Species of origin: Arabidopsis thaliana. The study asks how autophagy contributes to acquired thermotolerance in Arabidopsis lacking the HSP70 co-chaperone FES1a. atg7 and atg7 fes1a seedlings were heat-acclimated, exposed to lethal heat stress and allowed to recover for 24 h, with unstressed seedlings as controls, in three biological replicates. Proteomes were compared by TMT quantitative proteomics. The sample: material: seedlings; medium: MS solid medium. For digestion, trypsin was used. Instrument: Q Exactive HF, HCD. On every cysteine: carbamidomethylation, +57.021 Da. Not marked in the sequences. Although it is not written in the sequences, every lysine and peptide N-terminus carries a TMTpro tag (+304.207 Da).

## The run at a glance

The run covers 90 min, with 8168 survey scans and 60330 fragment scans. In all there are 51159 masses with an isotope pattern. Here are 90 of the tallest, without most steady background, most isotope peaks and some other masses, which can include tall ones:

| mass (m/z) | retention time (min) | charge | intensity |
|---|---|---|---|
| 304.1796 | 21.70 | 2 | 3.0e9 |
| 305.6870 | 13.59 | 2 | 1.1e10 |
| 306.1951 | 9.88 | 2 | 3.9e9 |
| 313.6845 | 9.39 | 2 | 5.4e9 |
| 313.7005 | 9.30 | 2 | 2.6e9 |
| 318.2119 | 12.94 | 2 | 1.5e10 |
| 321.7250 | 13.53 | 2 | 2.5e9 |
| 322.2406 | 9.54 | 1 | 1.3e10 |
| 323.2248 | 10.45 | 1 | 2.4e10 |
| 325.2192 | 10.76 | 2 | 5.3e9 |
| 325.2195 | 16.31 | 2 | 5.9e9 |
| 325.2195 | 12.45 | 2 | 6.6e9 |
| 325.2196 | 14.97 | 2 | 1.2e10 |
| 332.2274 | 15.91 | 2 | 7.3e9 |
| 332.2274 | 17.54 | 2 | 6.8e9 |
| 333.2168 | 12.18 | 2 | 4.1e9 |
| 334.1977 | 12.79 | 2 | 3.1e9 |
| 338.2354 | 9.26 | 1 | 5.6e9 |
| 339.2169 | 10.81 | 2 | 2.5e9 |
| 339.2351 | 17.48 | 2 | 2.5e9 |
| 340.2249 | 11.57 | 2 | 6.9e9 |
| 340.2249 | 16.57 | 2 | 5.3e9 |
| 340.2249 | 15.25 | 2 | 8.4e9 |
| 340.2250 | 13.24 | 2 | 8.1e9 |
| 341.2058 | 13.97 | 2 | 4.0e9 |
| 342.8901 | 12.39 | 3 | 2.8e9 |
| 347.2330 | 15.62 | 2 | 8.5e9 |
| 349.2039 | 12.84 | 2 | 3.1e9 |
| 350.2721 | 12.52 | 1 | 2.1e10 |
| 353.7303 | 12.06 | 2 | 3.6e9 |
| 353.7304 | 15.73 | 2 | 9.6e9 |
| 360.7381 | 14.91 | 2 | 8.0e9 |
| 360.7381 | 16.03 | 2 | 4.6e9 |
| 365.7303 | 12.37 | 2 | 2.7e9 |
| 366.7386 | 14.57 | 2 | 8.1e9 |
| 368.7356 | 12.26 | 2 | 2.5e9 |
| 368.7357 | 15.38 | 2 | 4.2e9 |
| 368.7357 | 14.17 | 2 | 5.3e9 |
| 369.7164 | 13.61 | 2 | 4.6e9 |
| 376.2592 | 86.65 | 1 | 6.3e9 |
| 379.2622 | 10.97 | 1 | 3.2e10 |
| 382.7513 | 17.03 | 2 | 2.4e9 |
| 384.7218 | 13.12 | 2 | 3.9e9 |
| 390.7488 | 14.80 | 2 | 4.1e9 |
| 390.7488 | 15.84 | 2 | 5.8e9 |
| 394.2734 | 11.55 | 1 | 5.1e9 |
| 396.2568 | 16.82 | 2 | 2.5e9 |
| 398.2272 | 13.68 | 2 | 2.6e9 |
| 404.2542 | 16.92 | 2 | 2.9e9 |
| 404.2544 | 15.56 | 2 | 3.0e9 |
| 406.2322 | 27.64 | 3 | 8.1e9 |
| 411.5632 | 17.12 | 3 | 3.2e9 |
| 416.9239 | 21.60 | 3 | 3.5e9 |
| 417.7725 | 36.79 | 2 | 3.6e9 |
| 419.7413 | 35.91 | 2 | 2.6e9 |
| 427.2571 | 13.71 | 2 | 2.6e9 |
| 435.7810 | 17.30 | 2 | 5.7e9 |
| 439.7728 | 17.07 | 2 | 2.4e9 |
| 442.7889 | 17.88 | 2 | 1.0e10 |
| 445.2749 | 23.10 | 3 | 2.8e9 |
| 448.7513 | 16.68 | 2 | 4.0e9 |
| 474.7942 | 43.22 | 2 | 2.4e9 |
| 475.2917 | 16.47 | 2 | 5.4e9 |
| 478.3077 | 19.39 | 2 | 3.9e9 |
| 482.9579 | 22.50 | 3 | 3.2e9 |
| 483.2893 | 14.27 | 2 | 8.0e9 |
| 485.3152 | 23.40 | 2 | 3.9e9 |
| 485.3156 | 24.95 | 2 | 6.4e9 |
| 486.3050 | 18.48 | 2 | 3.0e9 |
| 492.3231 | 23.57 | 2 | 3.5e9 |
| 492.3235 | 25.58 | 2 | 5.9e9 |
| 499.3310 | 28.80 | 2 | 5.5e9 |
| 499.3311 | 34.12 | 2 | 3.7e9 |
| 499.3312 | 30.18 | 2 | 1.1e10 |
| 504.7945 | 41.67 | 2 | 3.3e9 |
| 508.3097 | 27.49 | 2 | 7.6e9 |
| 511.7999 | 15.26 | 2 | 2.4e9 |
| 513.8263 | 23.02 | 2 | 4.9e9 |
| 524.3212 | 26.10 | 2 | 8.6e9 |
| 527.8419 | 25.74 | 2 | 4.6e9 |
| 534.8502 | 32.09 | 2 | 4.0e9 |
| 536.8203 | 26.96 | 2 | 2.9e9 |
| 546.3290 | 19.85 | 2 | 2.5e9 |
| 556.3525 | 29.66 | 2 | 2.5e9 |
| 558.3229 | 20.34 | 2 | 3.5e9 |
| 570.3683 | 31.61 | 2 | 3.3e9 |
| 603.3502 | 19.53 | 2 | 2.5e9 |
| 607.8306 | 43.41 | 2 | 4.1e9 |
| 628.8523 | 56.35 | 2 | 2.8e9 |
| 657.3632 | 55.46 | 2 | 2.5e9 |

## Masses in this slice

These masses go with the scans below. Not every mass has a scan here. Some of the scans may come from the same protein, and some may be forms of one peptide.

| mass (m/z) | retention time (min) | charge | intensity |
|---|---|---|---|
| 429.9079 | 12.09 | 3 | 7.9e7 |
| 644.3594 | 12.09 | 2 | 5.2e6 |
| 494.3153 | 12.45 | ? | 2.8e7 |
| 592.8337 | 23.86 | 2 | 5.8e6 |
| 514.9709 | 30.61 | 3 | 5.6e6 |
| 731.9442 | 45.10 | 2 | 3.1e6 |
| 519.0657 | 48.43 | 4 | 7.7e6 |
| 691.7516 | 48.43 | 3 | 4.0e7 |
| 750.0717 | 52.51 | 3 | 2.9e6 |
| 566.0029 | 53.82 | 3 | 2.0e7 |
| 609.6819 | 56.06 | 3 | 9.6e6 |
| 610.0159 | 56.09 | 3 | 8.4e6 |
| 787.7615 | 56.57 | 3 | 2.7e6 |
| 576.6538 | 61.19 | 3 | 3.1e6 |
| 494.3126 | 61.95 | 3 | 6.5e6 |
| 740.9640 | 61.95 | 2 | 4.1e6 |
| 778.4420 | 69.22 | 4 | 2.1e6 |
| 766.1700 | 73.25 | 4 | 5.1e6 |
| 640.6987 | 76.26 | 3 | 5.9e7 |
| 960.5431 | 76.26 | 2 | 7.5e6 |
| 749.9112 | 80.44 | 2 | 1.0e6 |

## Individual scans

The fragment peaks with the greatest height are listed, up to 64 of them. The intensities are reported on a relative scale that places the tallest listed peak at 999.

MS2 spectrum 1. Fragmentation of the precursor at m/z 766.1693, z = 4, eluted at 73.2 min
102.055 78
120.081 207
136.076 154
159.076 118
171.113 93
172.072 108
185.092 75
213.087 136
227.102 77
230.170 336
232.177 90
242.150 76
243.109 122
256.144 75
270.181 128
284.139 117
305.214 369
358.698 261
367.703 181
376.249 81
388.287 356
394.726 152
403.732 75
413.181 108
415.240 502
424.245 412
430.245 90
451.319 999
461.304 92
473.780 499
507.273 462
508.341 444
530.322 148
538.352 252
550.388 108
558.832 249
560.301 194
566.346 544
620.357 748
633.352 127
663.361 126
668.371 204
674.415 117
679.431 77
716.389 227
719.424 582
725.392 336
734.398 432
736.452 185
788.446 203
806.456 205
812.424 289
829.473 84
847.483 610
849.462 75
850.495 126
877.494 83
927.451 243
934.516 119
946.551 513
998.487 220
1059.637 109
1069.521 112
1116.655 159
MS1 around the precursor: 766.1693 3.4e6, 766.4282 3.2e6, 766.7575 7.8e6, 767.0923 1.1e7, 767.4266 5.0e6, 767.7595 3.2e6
Top hit: SDLVSAGNAESVKDDLNGLDK via the M+2 peak
Estimated probability: 0.45
Not ruled out: SDLVSAGN[Deamidated]AESVKDDLNGLDK via the M+1 peak, 0.30; SDLVSAGNAESVKDDLN[Deamidated]GLDK via the M+1 peak, 0.25
Protein: Signal recognition particle subunit SRP68 (At5g61970, A0A654GEA1)
Identified fragments, taking the likeliest candidate:
451.319	y1
620.357	b3
719.424	b4
566.346	y2
946.551	y6-NH3
473.780	y6-NH3++
507.273	b2
305.214	tag ion
806.456	b5
788.446	b5-H2O
736.452	y4
663.361	internal-KDD
850.495	y5
243.109	internal-AGN
934.516	b7
877.494	b6
102.055	immonium E
679.431	y3

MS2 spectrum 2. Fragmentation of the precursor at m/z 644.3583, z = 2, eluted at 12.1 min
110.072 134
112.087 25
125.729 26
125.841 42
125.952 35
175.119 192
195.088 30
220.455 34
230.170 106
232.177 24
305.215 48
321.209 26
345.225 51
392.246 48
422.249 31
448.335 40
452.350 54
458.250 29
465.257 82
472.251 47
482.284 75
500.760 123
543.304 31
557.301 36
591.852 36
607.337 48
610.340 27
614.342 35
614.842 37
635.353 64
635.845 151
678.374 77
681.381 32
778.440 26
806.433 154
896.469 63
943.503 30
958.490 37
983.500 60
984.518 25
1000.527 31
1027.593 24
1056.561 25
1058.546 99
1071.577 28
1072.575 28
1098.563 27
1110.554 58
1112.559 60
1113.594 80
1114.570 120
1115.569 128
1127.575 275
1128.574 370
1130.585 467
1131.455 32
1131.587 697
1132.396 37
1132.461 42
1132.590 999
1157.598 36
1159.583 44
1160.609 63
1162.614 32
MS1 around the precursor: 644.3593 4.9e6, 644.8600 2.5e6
Top hit: SSQAQHGLR
Estimated probability: 0.99
Protein: Signal recognition particle subunit SRP68 (At5g61970, A0A654GEA1)
Identified fragments:
175.119	y1
806.433	b5
635.845	precursor-NH3++
110.072	immonium H
500.760	b7++
465.257	y4-NH3
1113.594	b8
678.374	b4
482.284	y4
635.353	precursor-H2O++
896.469	y8
345.225	y3
392.246	b1
607.337	b3
305.215	tag ion
472.251	b6++
557.301	b8++
681.381	y6
943.503	b6
610.340	y5
778.440	a5
112.087	immonium R-NH3

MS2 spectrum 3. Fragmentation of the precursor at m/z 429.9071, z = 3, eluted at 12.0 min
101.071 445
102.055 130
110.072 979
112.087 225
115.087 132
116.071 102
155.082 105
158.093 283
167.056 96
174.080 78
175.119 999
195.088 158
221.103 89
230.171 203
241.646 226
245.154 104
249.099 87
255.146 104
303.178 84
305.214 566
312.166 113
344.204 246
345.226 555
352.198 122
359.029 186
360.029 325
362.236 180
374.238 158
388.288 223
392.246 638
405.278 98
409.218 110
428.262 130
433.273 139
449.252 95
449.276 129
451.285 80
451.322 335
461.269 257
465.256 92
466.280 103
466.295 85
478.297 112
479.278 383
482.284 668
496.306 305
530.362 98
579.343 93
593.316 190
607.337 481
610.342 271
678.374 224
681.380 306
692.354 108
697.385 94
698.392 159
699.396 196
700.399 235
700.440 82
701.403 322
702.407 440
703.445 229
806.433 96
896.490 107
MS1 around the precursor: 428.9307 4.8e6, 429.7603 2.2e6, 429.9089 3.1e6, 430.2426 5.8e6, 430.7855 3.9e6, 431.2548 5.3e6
The same neutral mass as scan 2, in a different charge state and at about the same time. The peaks in common include that scan's b3, b4, b5, y1, y3, y4, y5 and y6.
Top hit: SSQAQHGLR
Estimated probability: 0.99
Protein: Signal recognition particle subunit SRP68 (At5g61970, A0A654GEA1)
Identified fragments:
175.119	y1
110.072	immonium H
482.284	y4
392.246	b1
305.214	tag ion
345.226	y3
607.337	b3
101.071	immonium Q
479.278	b2
681.380	y6
158.093	y1-NH3
610.342	y5
461.269	b2-H2O
241.646	y4++
112.087	immonium R-NH3
678.374	b4
593.316	y5-NH3
195.088	internal-HG
806.433	b5
579.343	a3
465.256	y4-NH3
451.285	a2

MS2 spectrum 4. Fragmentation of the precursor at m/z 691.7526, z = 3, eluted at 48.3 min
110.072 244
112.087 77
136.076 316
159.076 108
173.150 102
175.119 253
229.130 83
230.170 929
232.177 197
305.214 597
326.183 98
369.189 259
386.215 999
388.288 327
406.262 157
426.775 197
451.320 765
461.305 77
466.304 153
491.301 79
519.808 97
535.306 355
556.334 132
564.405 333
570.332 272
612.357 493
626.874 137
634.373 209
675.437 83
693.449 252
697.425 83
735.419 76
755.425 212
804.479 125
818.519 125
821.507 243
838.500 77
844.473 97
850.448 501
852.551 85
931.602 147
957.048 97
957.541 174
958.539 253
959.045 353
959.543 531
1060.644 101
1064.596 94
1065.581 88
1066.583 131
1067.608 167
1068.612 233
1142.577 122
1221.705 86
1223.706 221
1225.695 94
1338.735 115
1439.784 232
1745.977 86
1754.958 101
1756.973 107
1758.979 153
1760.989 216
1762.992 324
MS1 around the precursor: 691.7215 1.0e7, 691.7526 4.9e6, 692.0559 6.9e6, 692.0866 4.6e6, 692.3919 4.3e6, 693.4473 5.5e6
Top hit: KDEGTIQELK
Estimated probability: 0.99
Protein: Signal recognition particle subunit SRP68 (At5g61970, A0A654GEA1)
Identified fragments:
451.320	y1
305.214	tag ion
564.405	y2
570.332	b5++
693.449	y3
821.507	y4
755.425	b8++
426.775	b2++
626.874	b6++
804.479	y4-NH3
519.808	b4++
1221.705	y8
852.551	b2
675.437	y3-H2O
491.301	b3++

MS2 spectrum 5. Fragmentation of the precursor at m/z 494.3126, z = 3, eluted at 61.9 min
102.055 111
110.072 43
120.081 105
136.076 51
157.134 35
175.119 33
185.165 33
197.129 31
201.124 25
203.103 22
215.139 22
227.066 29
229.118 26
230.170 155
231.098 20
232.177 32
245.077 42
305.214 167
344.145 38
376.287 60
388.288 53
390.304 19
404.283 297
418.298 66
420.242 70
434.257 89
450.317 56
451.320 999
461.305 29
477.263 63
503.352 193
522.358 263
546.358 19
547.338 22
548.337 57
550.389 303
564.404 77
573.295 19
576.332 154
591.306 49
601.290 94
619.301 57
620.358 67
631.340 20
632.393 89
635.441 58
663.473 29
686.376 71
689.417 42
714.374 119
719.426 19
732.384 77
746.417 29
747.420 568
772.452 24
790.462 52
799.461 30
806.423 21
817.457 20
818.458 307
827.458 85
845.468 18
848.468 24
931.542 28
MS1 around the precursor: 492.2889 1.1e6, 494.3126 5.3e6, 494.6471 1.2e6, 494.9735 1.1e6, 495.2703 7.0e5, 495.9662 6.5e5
Top hit: VVEDALVK
Estimated probability: 0.99
Protein: 4-hydroxy-3-methylbut-2-enyl diphosphate reductase, chloroplastic (ISPH, Q94B35)
Identified fragments:
451.320	y1
747.420	b4
818.458	b5
550.389	y2
404.283	b1
503.352	b2
305.214	tag ion
102.055	immonium E
632.393	b3
376.287	a1
790.462	a5
245.077	internal-ED
344.145	internal-VED
227.066	internal-ED-H2O
663.473	y3
931.542	b6
229.118	internal-VE
201.124	internal-VE-CO
719.426	a4

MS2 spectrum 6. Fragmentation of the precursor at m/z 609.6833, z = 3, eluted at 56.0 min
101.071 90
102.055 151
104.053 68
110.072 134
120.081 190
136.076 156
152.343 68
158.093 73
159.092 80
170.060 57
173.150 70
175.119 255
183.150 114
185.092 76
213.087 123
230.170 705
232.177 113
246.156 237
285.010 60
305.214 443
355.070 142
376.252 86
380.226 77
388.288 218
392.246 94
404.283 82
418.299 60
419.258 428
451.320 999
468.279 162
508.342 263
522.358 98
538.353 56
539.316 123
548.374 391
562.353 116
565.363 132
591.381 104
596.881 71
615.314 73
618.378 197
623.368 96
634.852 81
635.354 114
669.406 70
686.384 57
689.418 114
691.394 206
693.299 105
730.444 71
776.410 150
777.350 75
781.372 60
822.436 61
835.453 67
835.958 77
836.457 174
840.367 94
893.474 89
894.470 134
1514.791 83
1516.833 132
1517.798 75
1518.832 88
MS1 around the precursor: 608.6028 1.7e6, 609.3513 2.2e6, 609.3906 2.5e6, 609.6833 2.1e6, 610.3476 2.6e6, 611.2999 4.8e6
Top hit: AKIEAAMEEAR
Estimated probability: 0.90
Protein: Signal recognition particle subunit SRP68 (At5g61970, A0A654GEA1)
Identified fragments:
305.214	tag ion
175.119	y1
246.156	y2
102.055	immonium E
376.252	b1
777.350	y7
158.093	y1-NH3
596.881	b6++
104.053	immonium M

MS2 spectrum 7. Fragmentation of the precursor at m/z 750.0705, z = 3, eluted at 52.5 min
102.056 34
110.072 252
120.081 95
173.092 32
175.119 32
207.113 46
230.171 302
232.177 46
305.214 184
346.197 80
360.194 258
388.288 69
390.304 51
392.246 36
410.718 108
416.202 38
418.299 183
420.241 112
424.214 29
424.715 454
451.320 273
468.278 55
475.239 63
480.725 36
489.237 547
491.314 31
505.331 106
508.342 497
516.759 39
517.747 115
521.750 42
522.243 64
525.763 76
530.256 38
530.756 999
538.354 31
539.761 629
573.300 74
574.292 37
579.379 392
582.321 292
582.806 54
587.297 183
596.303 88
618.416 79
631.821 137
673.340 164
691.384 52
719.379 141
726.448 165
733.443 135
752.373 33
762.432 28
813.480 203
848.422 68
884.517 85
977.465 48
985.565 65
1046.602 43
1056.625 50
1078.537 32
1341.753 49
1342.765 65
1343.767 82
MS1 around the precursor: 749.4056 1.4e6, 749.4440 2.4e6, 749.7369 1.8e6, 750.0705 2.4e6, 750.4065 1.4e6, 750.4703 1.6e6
Top hit: YNHEETIATASFAGK via the M+1 peak
Estimated probability: 0.99
Protein: 4-hydroxy-3-methylbut-2-enyl diphosphate reductase, chloroplastic (ISPH, Q94B35)
Identified fragments:
530.756	b6-H2O++
539.761	b6++
489.237	b5++
508.342	y2
424.715	b4++
579.379	y3
582.321	b2
451.320	y1
360.194	b3++
110.072	immonium H
813.480	y5
305.214	tag ion
587.297	b7-H2O++
726.448	y4
673.340	b9-H2O++
719.379	b3
631.821	b8++
120.081	immonium F
596.303	b7++
884.517	y6
848.422	b4
985.565	y7
468.278	b1
691.384	a3
977.465	b5
416.202	b4-NH3++
480.725	b5-NH3++
102.056	immonium E
752.373	b11-H2O++
173.092	internal-AT
491.314	y2-NH3

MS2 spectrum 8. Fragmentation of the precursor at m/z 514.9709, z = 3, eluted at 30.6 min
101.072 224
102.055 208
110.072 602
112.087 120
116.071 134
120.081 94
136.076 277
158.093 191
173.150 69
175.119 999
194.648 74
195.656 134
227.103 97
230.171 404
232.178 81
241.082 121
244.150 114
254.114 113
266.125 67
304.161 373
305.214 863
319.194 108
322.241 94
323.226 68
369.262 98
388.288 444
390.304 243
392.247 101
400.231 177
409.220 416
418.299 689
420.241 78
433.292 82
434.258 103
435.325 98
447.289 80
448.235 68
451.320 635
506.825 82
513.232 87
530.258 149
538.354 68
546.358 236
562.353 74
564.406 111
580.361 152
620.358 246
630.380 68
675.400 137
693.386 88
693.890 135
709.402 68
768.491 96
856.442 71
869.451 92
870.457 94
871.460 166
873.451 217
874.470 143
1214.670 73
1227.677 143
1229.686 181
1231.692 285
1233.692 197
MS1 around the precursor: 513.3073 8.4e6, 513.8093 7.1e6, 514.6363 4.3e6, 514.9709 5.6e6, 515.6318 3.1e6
Top hit: KQFPEER via the M+1 peak
Estimated probability: 0.95
Protein: 4-hydroxy-3-methylbut-2-enyl diphosphate reductase, chloroplastic (ISPH, Q94B35)
Identified fragments:
175.119	y1
305.214	tag ion
304.161	y2
101.072	immonium Q
102.055	immonium E
158.093	y1-NH3
530.258	y4
112.087	immonium R-NH3
369.262	b1++
120.081	immonium F
513.232	y4-NH3
506.825	b3++
433.292	b2++

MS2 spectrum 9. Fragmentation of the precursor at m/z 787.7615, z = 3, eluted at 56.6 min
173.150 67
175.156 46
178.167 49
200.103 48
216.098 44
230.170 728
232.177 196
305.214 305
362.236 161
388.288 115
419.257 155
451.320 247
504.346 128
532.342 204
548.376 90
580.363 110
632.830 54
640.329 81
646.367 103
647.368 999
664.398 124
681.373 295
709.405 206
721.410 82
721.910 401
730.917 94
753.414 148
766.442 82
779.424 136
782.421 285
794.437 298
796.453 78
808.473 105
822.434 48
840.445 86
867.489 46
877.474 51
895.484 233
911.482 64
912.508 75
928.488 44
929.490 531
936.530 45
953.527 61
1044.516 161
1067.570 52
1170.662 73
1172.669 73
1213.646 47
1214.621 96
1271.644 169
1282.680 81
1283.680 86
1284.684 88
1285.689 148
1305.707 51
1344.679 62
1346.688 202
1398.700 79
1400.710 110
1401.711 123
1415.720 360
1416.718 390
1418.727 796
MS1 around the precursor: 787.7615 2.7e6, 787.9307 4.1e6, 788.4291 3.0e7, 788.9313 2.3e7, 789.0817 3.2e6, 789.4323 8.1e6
Top hit: M[Oxidation]STISLNNTAAQVEEK via the M+1 peak
Estimated probability: 0.90
Protein: Signal recognition particle subunit SRP68 (At5g61970, A0A654GEA1)
Identified fragments:
305.214	tag ion
451.320	y1
709.405	y3
753.414	b4
580.363	y2
808.473	y4
840.445	b5
640.329	b3
953.527	b6
1067.570	b7
822.434	b5-H2O
936.530	y5

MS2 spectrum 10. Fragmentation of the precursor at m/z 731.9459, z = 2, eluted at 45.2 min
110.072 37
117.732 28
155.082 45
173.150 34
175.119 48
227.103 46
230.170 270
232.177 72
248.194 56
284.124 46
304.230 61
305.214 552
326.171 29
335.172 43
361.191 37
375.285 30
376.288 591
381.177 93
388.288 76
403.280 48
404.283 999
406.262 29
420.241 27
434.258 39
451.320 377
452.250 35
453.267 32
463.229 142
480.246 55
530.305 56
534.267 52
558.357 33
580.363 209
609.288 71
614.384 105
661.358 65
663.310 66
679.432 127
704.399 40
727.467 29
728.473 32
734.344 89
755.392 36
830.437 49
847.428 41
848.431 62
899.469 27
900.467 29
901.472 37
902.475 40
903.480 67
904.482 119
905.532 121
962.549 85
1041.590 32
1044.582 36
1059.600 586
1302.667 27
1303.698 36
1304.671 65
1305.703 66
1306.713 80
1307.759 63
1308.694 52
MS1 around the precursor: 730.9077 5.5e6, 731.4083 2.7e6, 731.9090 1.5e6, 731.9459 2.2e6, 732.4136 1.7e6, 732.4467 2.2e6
Top hit: VPGPEVEK
Estimated probability: 0.99
Protein: Nitrilase 2 (NIT2, P32962)
Identified fragments:
404.283	b1
376.288	a1
1059.600	y7
305.214	tag ion
451.320	y1
580.363	y2
679.432	y3
905.532	y5
381.177	internal-PGPE
962.549	y6
609.288	internal-PGPEVE
530.305	y7++
480.246	internal-PGPEV
284.124	internal-GPE
227.103	internal-PE
155.082	internal-PG
558.357	b3
453.267	y5++
1041.590	y7-H2O
326.171	internal-PEV

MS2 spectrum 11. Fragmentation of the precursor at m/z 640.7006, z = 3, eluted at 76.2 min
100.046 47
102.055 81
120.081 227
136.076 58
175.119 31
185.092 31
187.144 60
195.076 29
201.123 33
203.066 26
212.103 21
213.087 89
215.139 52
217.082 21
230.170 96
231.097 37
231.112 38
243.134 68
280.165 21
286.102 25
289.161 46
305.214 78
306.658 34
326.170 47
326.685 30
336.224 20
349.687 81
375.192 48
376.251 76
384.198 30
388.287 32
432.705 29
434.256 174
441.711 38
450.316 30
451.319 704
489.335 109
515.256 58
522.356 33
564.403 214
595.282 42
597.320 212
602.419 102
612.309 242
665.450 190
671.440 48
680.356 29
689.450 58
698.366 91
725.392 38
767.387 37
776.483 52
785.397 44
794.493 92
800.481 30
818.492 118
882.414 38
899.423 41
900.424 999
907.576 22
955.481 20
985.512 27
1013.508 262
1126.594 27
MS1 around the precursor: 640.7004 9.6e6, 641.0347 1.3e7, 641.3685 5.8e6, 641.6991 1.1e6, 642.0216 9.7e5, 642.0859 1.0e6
Top hit: EYTSDILETLK
Estimated probability: 0.99
Protein: 4-hydroxy-3-methylbut-2-enyl diphosphate reductase, chloroplastic (ISPH, Q94B35)
Identified fragments:
900.424	b5
451.319	y1
1013.508	b6
564.403	y2
597.320	b2
665.450	y3
434.256	b1
794.493	y4
698.366	b3
213.087	internal-ET-H2O
102.055	immonium E
305.214	tag ion
243.134	internal-LE
187.144	internal-TL-CO
136.076	immonium Y
776.483	y4-H2O
215.139	internal-TL
785.397	b4
882.414	b5-H2O
767.387	b4-H2O
231.097	internal-ET
680.356	b3-H2O
985.512	a6
1126.594	b7
203.066	internal-SD
907.576	y5

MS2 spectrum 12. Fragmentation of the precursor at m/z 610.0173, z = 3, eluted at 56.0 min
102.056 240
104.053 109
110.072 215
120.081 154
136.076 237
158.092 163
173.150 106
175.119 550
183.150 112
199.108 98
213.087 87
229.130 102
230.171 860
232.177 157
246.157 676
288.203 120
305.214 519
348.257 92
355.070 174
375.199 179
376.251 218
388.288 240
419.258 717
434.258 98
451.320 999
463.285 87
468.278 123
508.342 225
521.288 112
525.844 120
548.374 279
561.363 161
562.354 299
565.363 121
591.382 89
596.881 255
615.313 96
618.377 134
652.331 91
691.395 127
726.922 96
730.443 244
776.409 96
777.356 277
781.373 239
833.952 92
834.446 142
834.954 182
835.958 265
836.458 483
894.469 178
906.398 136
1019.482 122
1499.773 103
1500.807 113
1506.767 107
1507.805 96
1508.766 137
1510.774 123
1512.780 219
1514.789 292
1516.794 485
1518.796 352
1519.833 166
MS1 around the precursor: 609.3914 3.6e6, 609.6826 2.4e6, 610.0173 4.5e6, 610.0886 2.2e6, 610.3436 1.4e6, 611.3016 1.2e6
Top hit: AKIEAAMEEAR via the M+1 peak
Estimated probability: 0.99
Protein: Signal recognition particle subunit SRP68 (At5g61970, A0A654GEA1)
Identified fragments:
246.157	y2
175.119	y1
305.214	tag ion
777.356	y7
596.881	b6++
102.056	immonium E
376.251	b1
375.199	y3
158.092	y1-NH3
561.363	b5++
906.398	y8
1019.482	y9
525.844	b4++
104.053	immonium M
229.130	y2-NH3
726.922	b8++
348.257	a1

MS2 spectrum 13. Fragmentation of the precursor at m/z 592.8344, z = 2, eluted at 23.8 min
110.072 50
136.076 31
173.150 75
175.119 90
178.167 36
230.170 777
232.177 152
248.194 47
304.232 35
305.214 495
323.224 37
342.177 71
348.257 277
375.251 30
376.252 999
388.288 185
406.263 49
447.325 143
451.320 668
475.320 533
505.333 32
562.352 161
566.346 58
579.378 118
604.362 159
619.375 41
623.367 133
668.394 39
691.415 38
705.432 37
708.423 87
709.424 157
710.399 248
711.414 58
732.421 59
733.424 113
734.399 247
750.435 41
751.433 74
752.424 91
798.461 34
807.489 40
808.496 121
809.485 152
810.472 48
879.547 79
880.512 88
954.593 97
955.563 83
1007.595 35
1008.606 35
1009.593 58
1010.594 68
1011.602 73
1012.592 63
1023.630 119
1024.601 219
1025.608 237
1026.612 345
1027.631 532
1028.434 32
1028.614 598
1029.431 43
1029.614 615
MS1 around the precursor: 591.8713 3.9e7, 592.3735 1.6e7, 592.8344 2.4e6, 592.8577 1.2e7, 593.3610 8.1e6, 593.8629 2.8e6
Top hit: TVYASPSR
Estimated probability: 0.90
Protein: T30E16.4 (Q9LQ67)
Identified fragments:
305.214	tag ion
175.119	y1
342.177	y3-NH3
406.263	b1
668.394	b3
505.333	b2
136.076	immonium Y

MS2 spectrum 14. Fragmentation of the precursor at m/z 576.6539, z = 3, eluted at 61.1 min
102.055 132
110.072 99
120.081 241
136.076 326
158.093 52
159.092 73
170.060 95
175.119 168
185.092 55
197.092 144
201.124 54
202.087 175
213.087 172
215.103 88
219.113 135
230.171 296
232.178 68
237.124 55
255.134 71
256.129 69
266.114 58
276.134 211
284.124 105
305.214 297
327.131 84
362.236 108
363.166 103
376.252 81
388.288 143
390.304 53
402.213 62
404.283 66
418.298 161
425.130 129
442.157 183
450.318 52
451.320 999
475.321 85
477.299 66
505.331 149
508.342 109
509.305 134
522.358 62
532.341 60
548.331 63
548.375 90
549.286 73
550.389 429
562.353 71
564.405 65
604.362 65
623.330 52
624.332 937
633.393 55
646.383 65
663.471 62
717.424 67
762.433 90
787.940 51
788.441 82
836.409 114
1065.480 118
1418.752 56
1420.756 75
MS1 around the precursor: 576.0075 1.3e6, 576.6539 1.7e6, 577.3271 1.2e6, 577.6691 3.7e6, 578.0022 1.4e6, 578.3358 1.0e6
Top hit: GFDPDNDLVK
Estimated probability: 0.99
Protein: 4-hydroxy-3-methylbut-2-enyl diphosphate reductase, chloroplastic (ISPH, Q94B35)
Identified fragments:
451.320	y1
624.332	b3
550.389	y2
305.214	tag ion
120.081	immonium F
442.157	internal-DPDN
509.305	b2
1065.480	b7
836.409	b5
362.236	b1
327.131	internal-PDN
663.471	y3

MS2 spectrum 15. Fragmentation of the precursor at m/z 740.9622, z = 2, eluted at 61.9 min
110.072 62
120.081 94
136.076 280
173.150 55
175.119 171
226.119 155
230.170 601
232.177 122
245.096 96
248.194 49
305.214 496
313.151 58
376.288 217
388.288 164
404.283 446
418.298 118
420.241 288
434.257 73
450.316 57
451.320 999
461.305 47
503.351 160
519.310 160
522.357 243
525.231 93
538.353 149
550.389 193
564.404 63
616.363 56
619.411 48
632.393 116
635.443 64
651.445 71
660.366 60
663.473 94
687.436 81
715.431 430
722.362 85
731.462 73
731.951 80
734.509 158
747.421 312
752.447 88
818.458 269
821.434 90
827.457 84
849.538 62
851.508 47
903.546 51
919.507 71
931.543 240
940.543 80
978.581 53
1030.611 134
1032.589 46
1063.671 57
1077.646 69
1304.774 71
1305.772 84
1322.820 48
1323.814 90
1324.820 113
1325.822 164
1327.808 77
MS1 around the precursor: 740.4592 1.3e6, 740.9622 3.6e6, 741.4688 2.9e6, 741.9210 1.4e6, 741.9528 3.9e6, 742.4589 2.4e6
Same neutral mass as scan 5, at another charge and at about the same time. The peaks in common include scan 5's b2, b3, b4, b5, b6, y1, y2 and y3.
Top hit: VVEDALVK
Estimated probability: 0.99
Protein: 4-hydroxy-3-methylbut-2-enyl diphosphate reductase, chloroplastic (ISPH, Q94B35)
Identified fragments:
451.320	y1
305.214	tag ion
404.283	b1
747.421	b4
818.458	b5
931.543	b6
376.288	a1
550.389	y2
503.351	b2
734.509	y4
1030.611	b7
632.393	b3
663.473	y3
1077.646	y7
849.538	y5
978.581	y6
903.546	a6

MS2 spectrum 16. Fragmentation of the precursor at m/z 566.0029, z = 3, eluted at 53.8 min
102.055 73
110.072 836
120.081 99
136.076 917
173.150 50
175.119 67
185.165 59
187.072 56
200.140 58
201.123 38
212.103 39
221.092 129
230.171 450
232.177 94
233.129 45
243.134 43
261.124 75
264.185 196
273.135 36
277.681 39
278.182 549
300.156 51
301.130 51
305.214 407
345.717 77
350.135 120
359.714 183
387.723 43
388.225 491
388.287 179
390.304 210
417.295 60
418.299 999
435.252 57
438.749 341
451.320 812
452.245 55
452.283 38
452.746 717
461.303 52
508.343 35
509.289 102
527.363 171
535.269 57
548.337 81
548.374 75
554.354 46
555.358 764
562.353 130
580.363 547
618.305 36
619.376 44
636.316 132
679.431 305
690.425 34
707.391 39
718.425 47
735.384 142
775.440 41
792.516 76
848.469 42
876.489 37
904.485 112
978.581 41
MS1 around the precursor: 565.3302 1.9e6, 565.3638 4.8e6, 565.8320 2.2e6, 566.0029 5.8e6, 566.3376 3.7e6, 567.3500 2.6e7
Top hit: LHYGELVEK
Estimated probability: 0.99
Protein: 4-hydroxy-3-methylbut-2-enyl diphosphate reductase, chloroplastic (ISPH, Q94B35)
Identified fragments:
418.299	b1
136.076	immonium Y
110.072	immonium H
451.320	y1
555.358	b2
452.746	b5++
278.182	b2++
580.363	y2
388.225	b4++
305.214	tag ion
679.431	y3
390.304	a1
359.714	b3++
527.363	a2
562.353	y2-H2O
221.092	internal-YG
350.135	internal-YGE
904.485	b5
509.289	b6++
792.516	y4
102.055	immonium E
187.072	internal-GE
300.156	internal-GEL
301.130	internal-HY
718.425	b3
243.134	internal-EL
978.581	y6
775.440	b4
876.489	a5
273.135	internal-HY-CO
690.425	a3

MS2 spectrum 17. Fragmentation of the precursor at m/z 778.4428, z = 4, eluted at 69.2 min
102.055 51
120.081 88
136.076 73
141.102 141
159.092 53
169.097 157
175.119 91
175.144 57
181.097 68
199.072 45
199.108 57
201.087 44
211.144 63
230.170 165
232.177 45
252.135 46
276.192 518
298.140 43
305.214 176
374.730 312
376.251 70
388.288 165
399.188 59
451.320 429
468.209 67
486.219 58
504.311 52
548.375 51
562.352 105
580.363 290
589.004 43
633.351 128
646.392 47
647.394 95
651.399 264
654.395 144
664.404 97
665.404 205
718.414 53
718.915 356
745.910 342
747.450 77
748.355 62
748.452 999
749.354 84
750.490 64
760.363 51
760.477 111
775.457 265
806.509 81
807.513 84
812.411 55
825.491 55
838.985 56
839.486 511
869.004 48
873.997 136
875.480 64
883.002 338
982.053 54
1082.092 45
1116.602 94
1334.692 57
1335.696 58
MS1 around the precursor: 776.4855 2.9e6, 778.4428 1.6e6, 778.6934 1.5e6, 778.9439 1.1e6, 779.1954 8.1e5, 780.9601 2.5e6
Top hit: AQELEKELQSPTAESLPAEK
Estimated probability: 0.99
Protein: Signal recognition particle subunit SRP68 (At5g61970, A0A654GEA1)
Identified fragments:
748.452	y4
839.486	b9++
451.320	y1
718.915	b7++
883.002	b10++
374.730	y4++
580.363	y2
775.457	b8++
651.399	y3
305.214	tag ion
169.097	internal-PA
654.395	b6++
141.102	internal-PA-CO
873.997	b10-H2O++
633.351	b3
562.352	y2-H2O
1116.602	b15-H2O++
376.251	b1
181.097	internal-PT-H2O
875.480	b5
211.144	internal-LP
399.188	internal-PTAE
486.219	internal-PTAES
199.108	internal-PT
982.053	b12++
504.311	b2
102.055	immonium E
1082.092	b14++
201.087	internal-AE
298.140	internal-PAE

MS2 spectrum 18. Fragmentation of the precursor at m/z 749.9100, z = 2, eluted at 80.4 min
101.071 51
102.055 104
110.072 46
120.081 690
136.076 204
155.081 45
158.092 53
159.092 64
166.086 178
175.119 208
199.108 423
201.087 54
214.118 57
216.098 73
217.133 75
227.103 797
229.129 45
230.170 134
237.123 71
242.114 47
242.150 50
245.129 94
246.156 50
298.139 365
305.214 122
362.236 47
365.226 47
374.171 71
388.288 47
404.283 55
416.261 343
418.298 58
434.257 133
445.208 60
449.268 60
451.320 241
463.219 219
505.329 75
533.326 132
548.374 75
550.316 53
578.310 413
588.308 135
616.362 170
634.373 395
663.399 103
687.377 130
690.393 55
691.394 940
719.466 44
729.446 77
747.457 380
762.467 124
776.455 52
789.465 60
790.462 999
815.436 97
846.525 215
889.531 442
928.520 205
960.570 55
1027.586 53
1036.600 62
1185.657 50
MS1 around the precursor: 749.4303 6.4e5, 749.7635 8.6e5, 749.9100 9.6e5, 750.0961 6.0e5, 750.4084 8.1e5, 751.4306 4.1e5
Top hit: GSELVVFPEAF
Estimated probability: 0.99
Protein: Nitrilase 2 (NIT2, P32962)
Identified fragments:
790.462	b5
691.394	b4
120.081	immonium F
889.531	b6
578.310	b3
298.139	internal-PEA
463.219	y4
166.086	y1
762.467	a5
305.214	tag ion
102.055	immonium E
663.399	a4
374.171	internal-FPE
237.123	y2
1036.600	b7
449.268	b2
445.208	y4-H2O
550.316	a3
362.236	b1

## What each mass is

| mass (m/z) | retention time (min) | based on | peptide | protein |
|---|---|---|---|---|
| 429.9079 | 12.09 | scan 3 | SSQAQHGLR | Signal recognition particle subunit SRP68 (A0A654GEA1) |
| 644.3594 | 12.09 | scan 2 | SSQAQHGLR | Signal recognition particle subunit SRP68 (A0A654GEA1) |
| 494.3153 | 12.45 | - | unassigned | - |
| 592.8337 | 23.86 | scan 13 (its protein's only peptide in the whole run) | TVYASPSR | T30E16.4 (Q9LQ67) (rests on one peptide) |
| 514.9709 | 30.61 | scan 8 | KQFPEER via the M+1 peak | ISPH |
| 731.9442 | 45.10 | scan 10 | VPGPEVEK | NIT2 |
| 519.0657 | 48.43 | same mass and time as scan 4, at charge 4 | KDEGTIQELK | Signal recognition particle subunit SRP68 (A0A654GEA1) |
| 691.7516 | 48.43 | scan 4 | KDEGTIQELK | Signal recognition particle subunit SRP68 (A0A654GEA1) |
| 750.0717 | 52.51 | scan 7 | YNHEETIATASFAGK via the M+1 peak | ISPH |
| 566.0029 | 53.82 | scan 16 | LHYGELVEK | ISPH |
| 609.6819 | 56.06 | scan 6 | AKIEAAMEEAR | Signal recognition particle subunit SRP68 (A0A654GEA1) |
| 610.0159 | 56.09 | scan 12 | AKIEAAMEEAR via the M+1 peak | Signal recognition particle subunit SRP68 (A0A654GEA1) |
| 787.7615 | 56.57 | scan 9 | M[Oxidation]STISLNNTAAQVEEK via the M+1 peak | Signal recognition particle subunit SRP68 (A0A654GEA1) |
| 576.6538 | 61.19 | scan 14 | GFDPDNDLVK | ISPH |
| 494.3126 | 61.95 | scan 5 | VVEDALVK | ISPH |
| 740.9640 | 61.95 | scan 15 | VVEDALVK | ISPH |
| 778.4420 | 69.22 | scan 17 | AQELEKELQSPTAESLPAEK | Signal recognition particle subunit SRP68 (A0A654GEA1) |
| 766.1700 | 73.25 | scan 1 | SDLVSAGNAESVKDDLNGLDK via the M+2 peak (uncertain) | Signal recognition particle subunit SRP68 (A0A654GEA1) |
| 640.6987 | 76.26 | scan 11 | EYTSDILETLK | ISPH |
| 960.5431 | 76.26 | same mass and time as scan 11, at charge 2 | EYTSDILETLK | ISPH |
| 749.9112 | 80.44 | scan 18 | GSELVVFPEAF | NIT2 |

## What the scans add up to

- Scans 1, 2, 3, 4, 6, 9, 12 and 17: 6 peptides of Signal recognition particle subunit SRP68 (At5g61970, A0A654GEA1). These scans cover residues 38-46, 247-257, 288-307, 328-348, 477-486 and 518-533 of its 605 residues.
- Scans 5, 7, 8, 11, 14, 15 and 16: 6 peptides of 4-hydroxy-3-methylbut-2-enyl diphosphate reductase, chloroplastic (ISPH, Q94B35). These scans cover residues 90-100, 137-143, 239-253, 296-305, 415-423 and 446-453 of its 466 residues.
- Scans 10 and 18: 2 peptides of Nitrilase 2 (NIT2, P32962). These scans cover residues 50-60 and 95-102 of its 339 residues.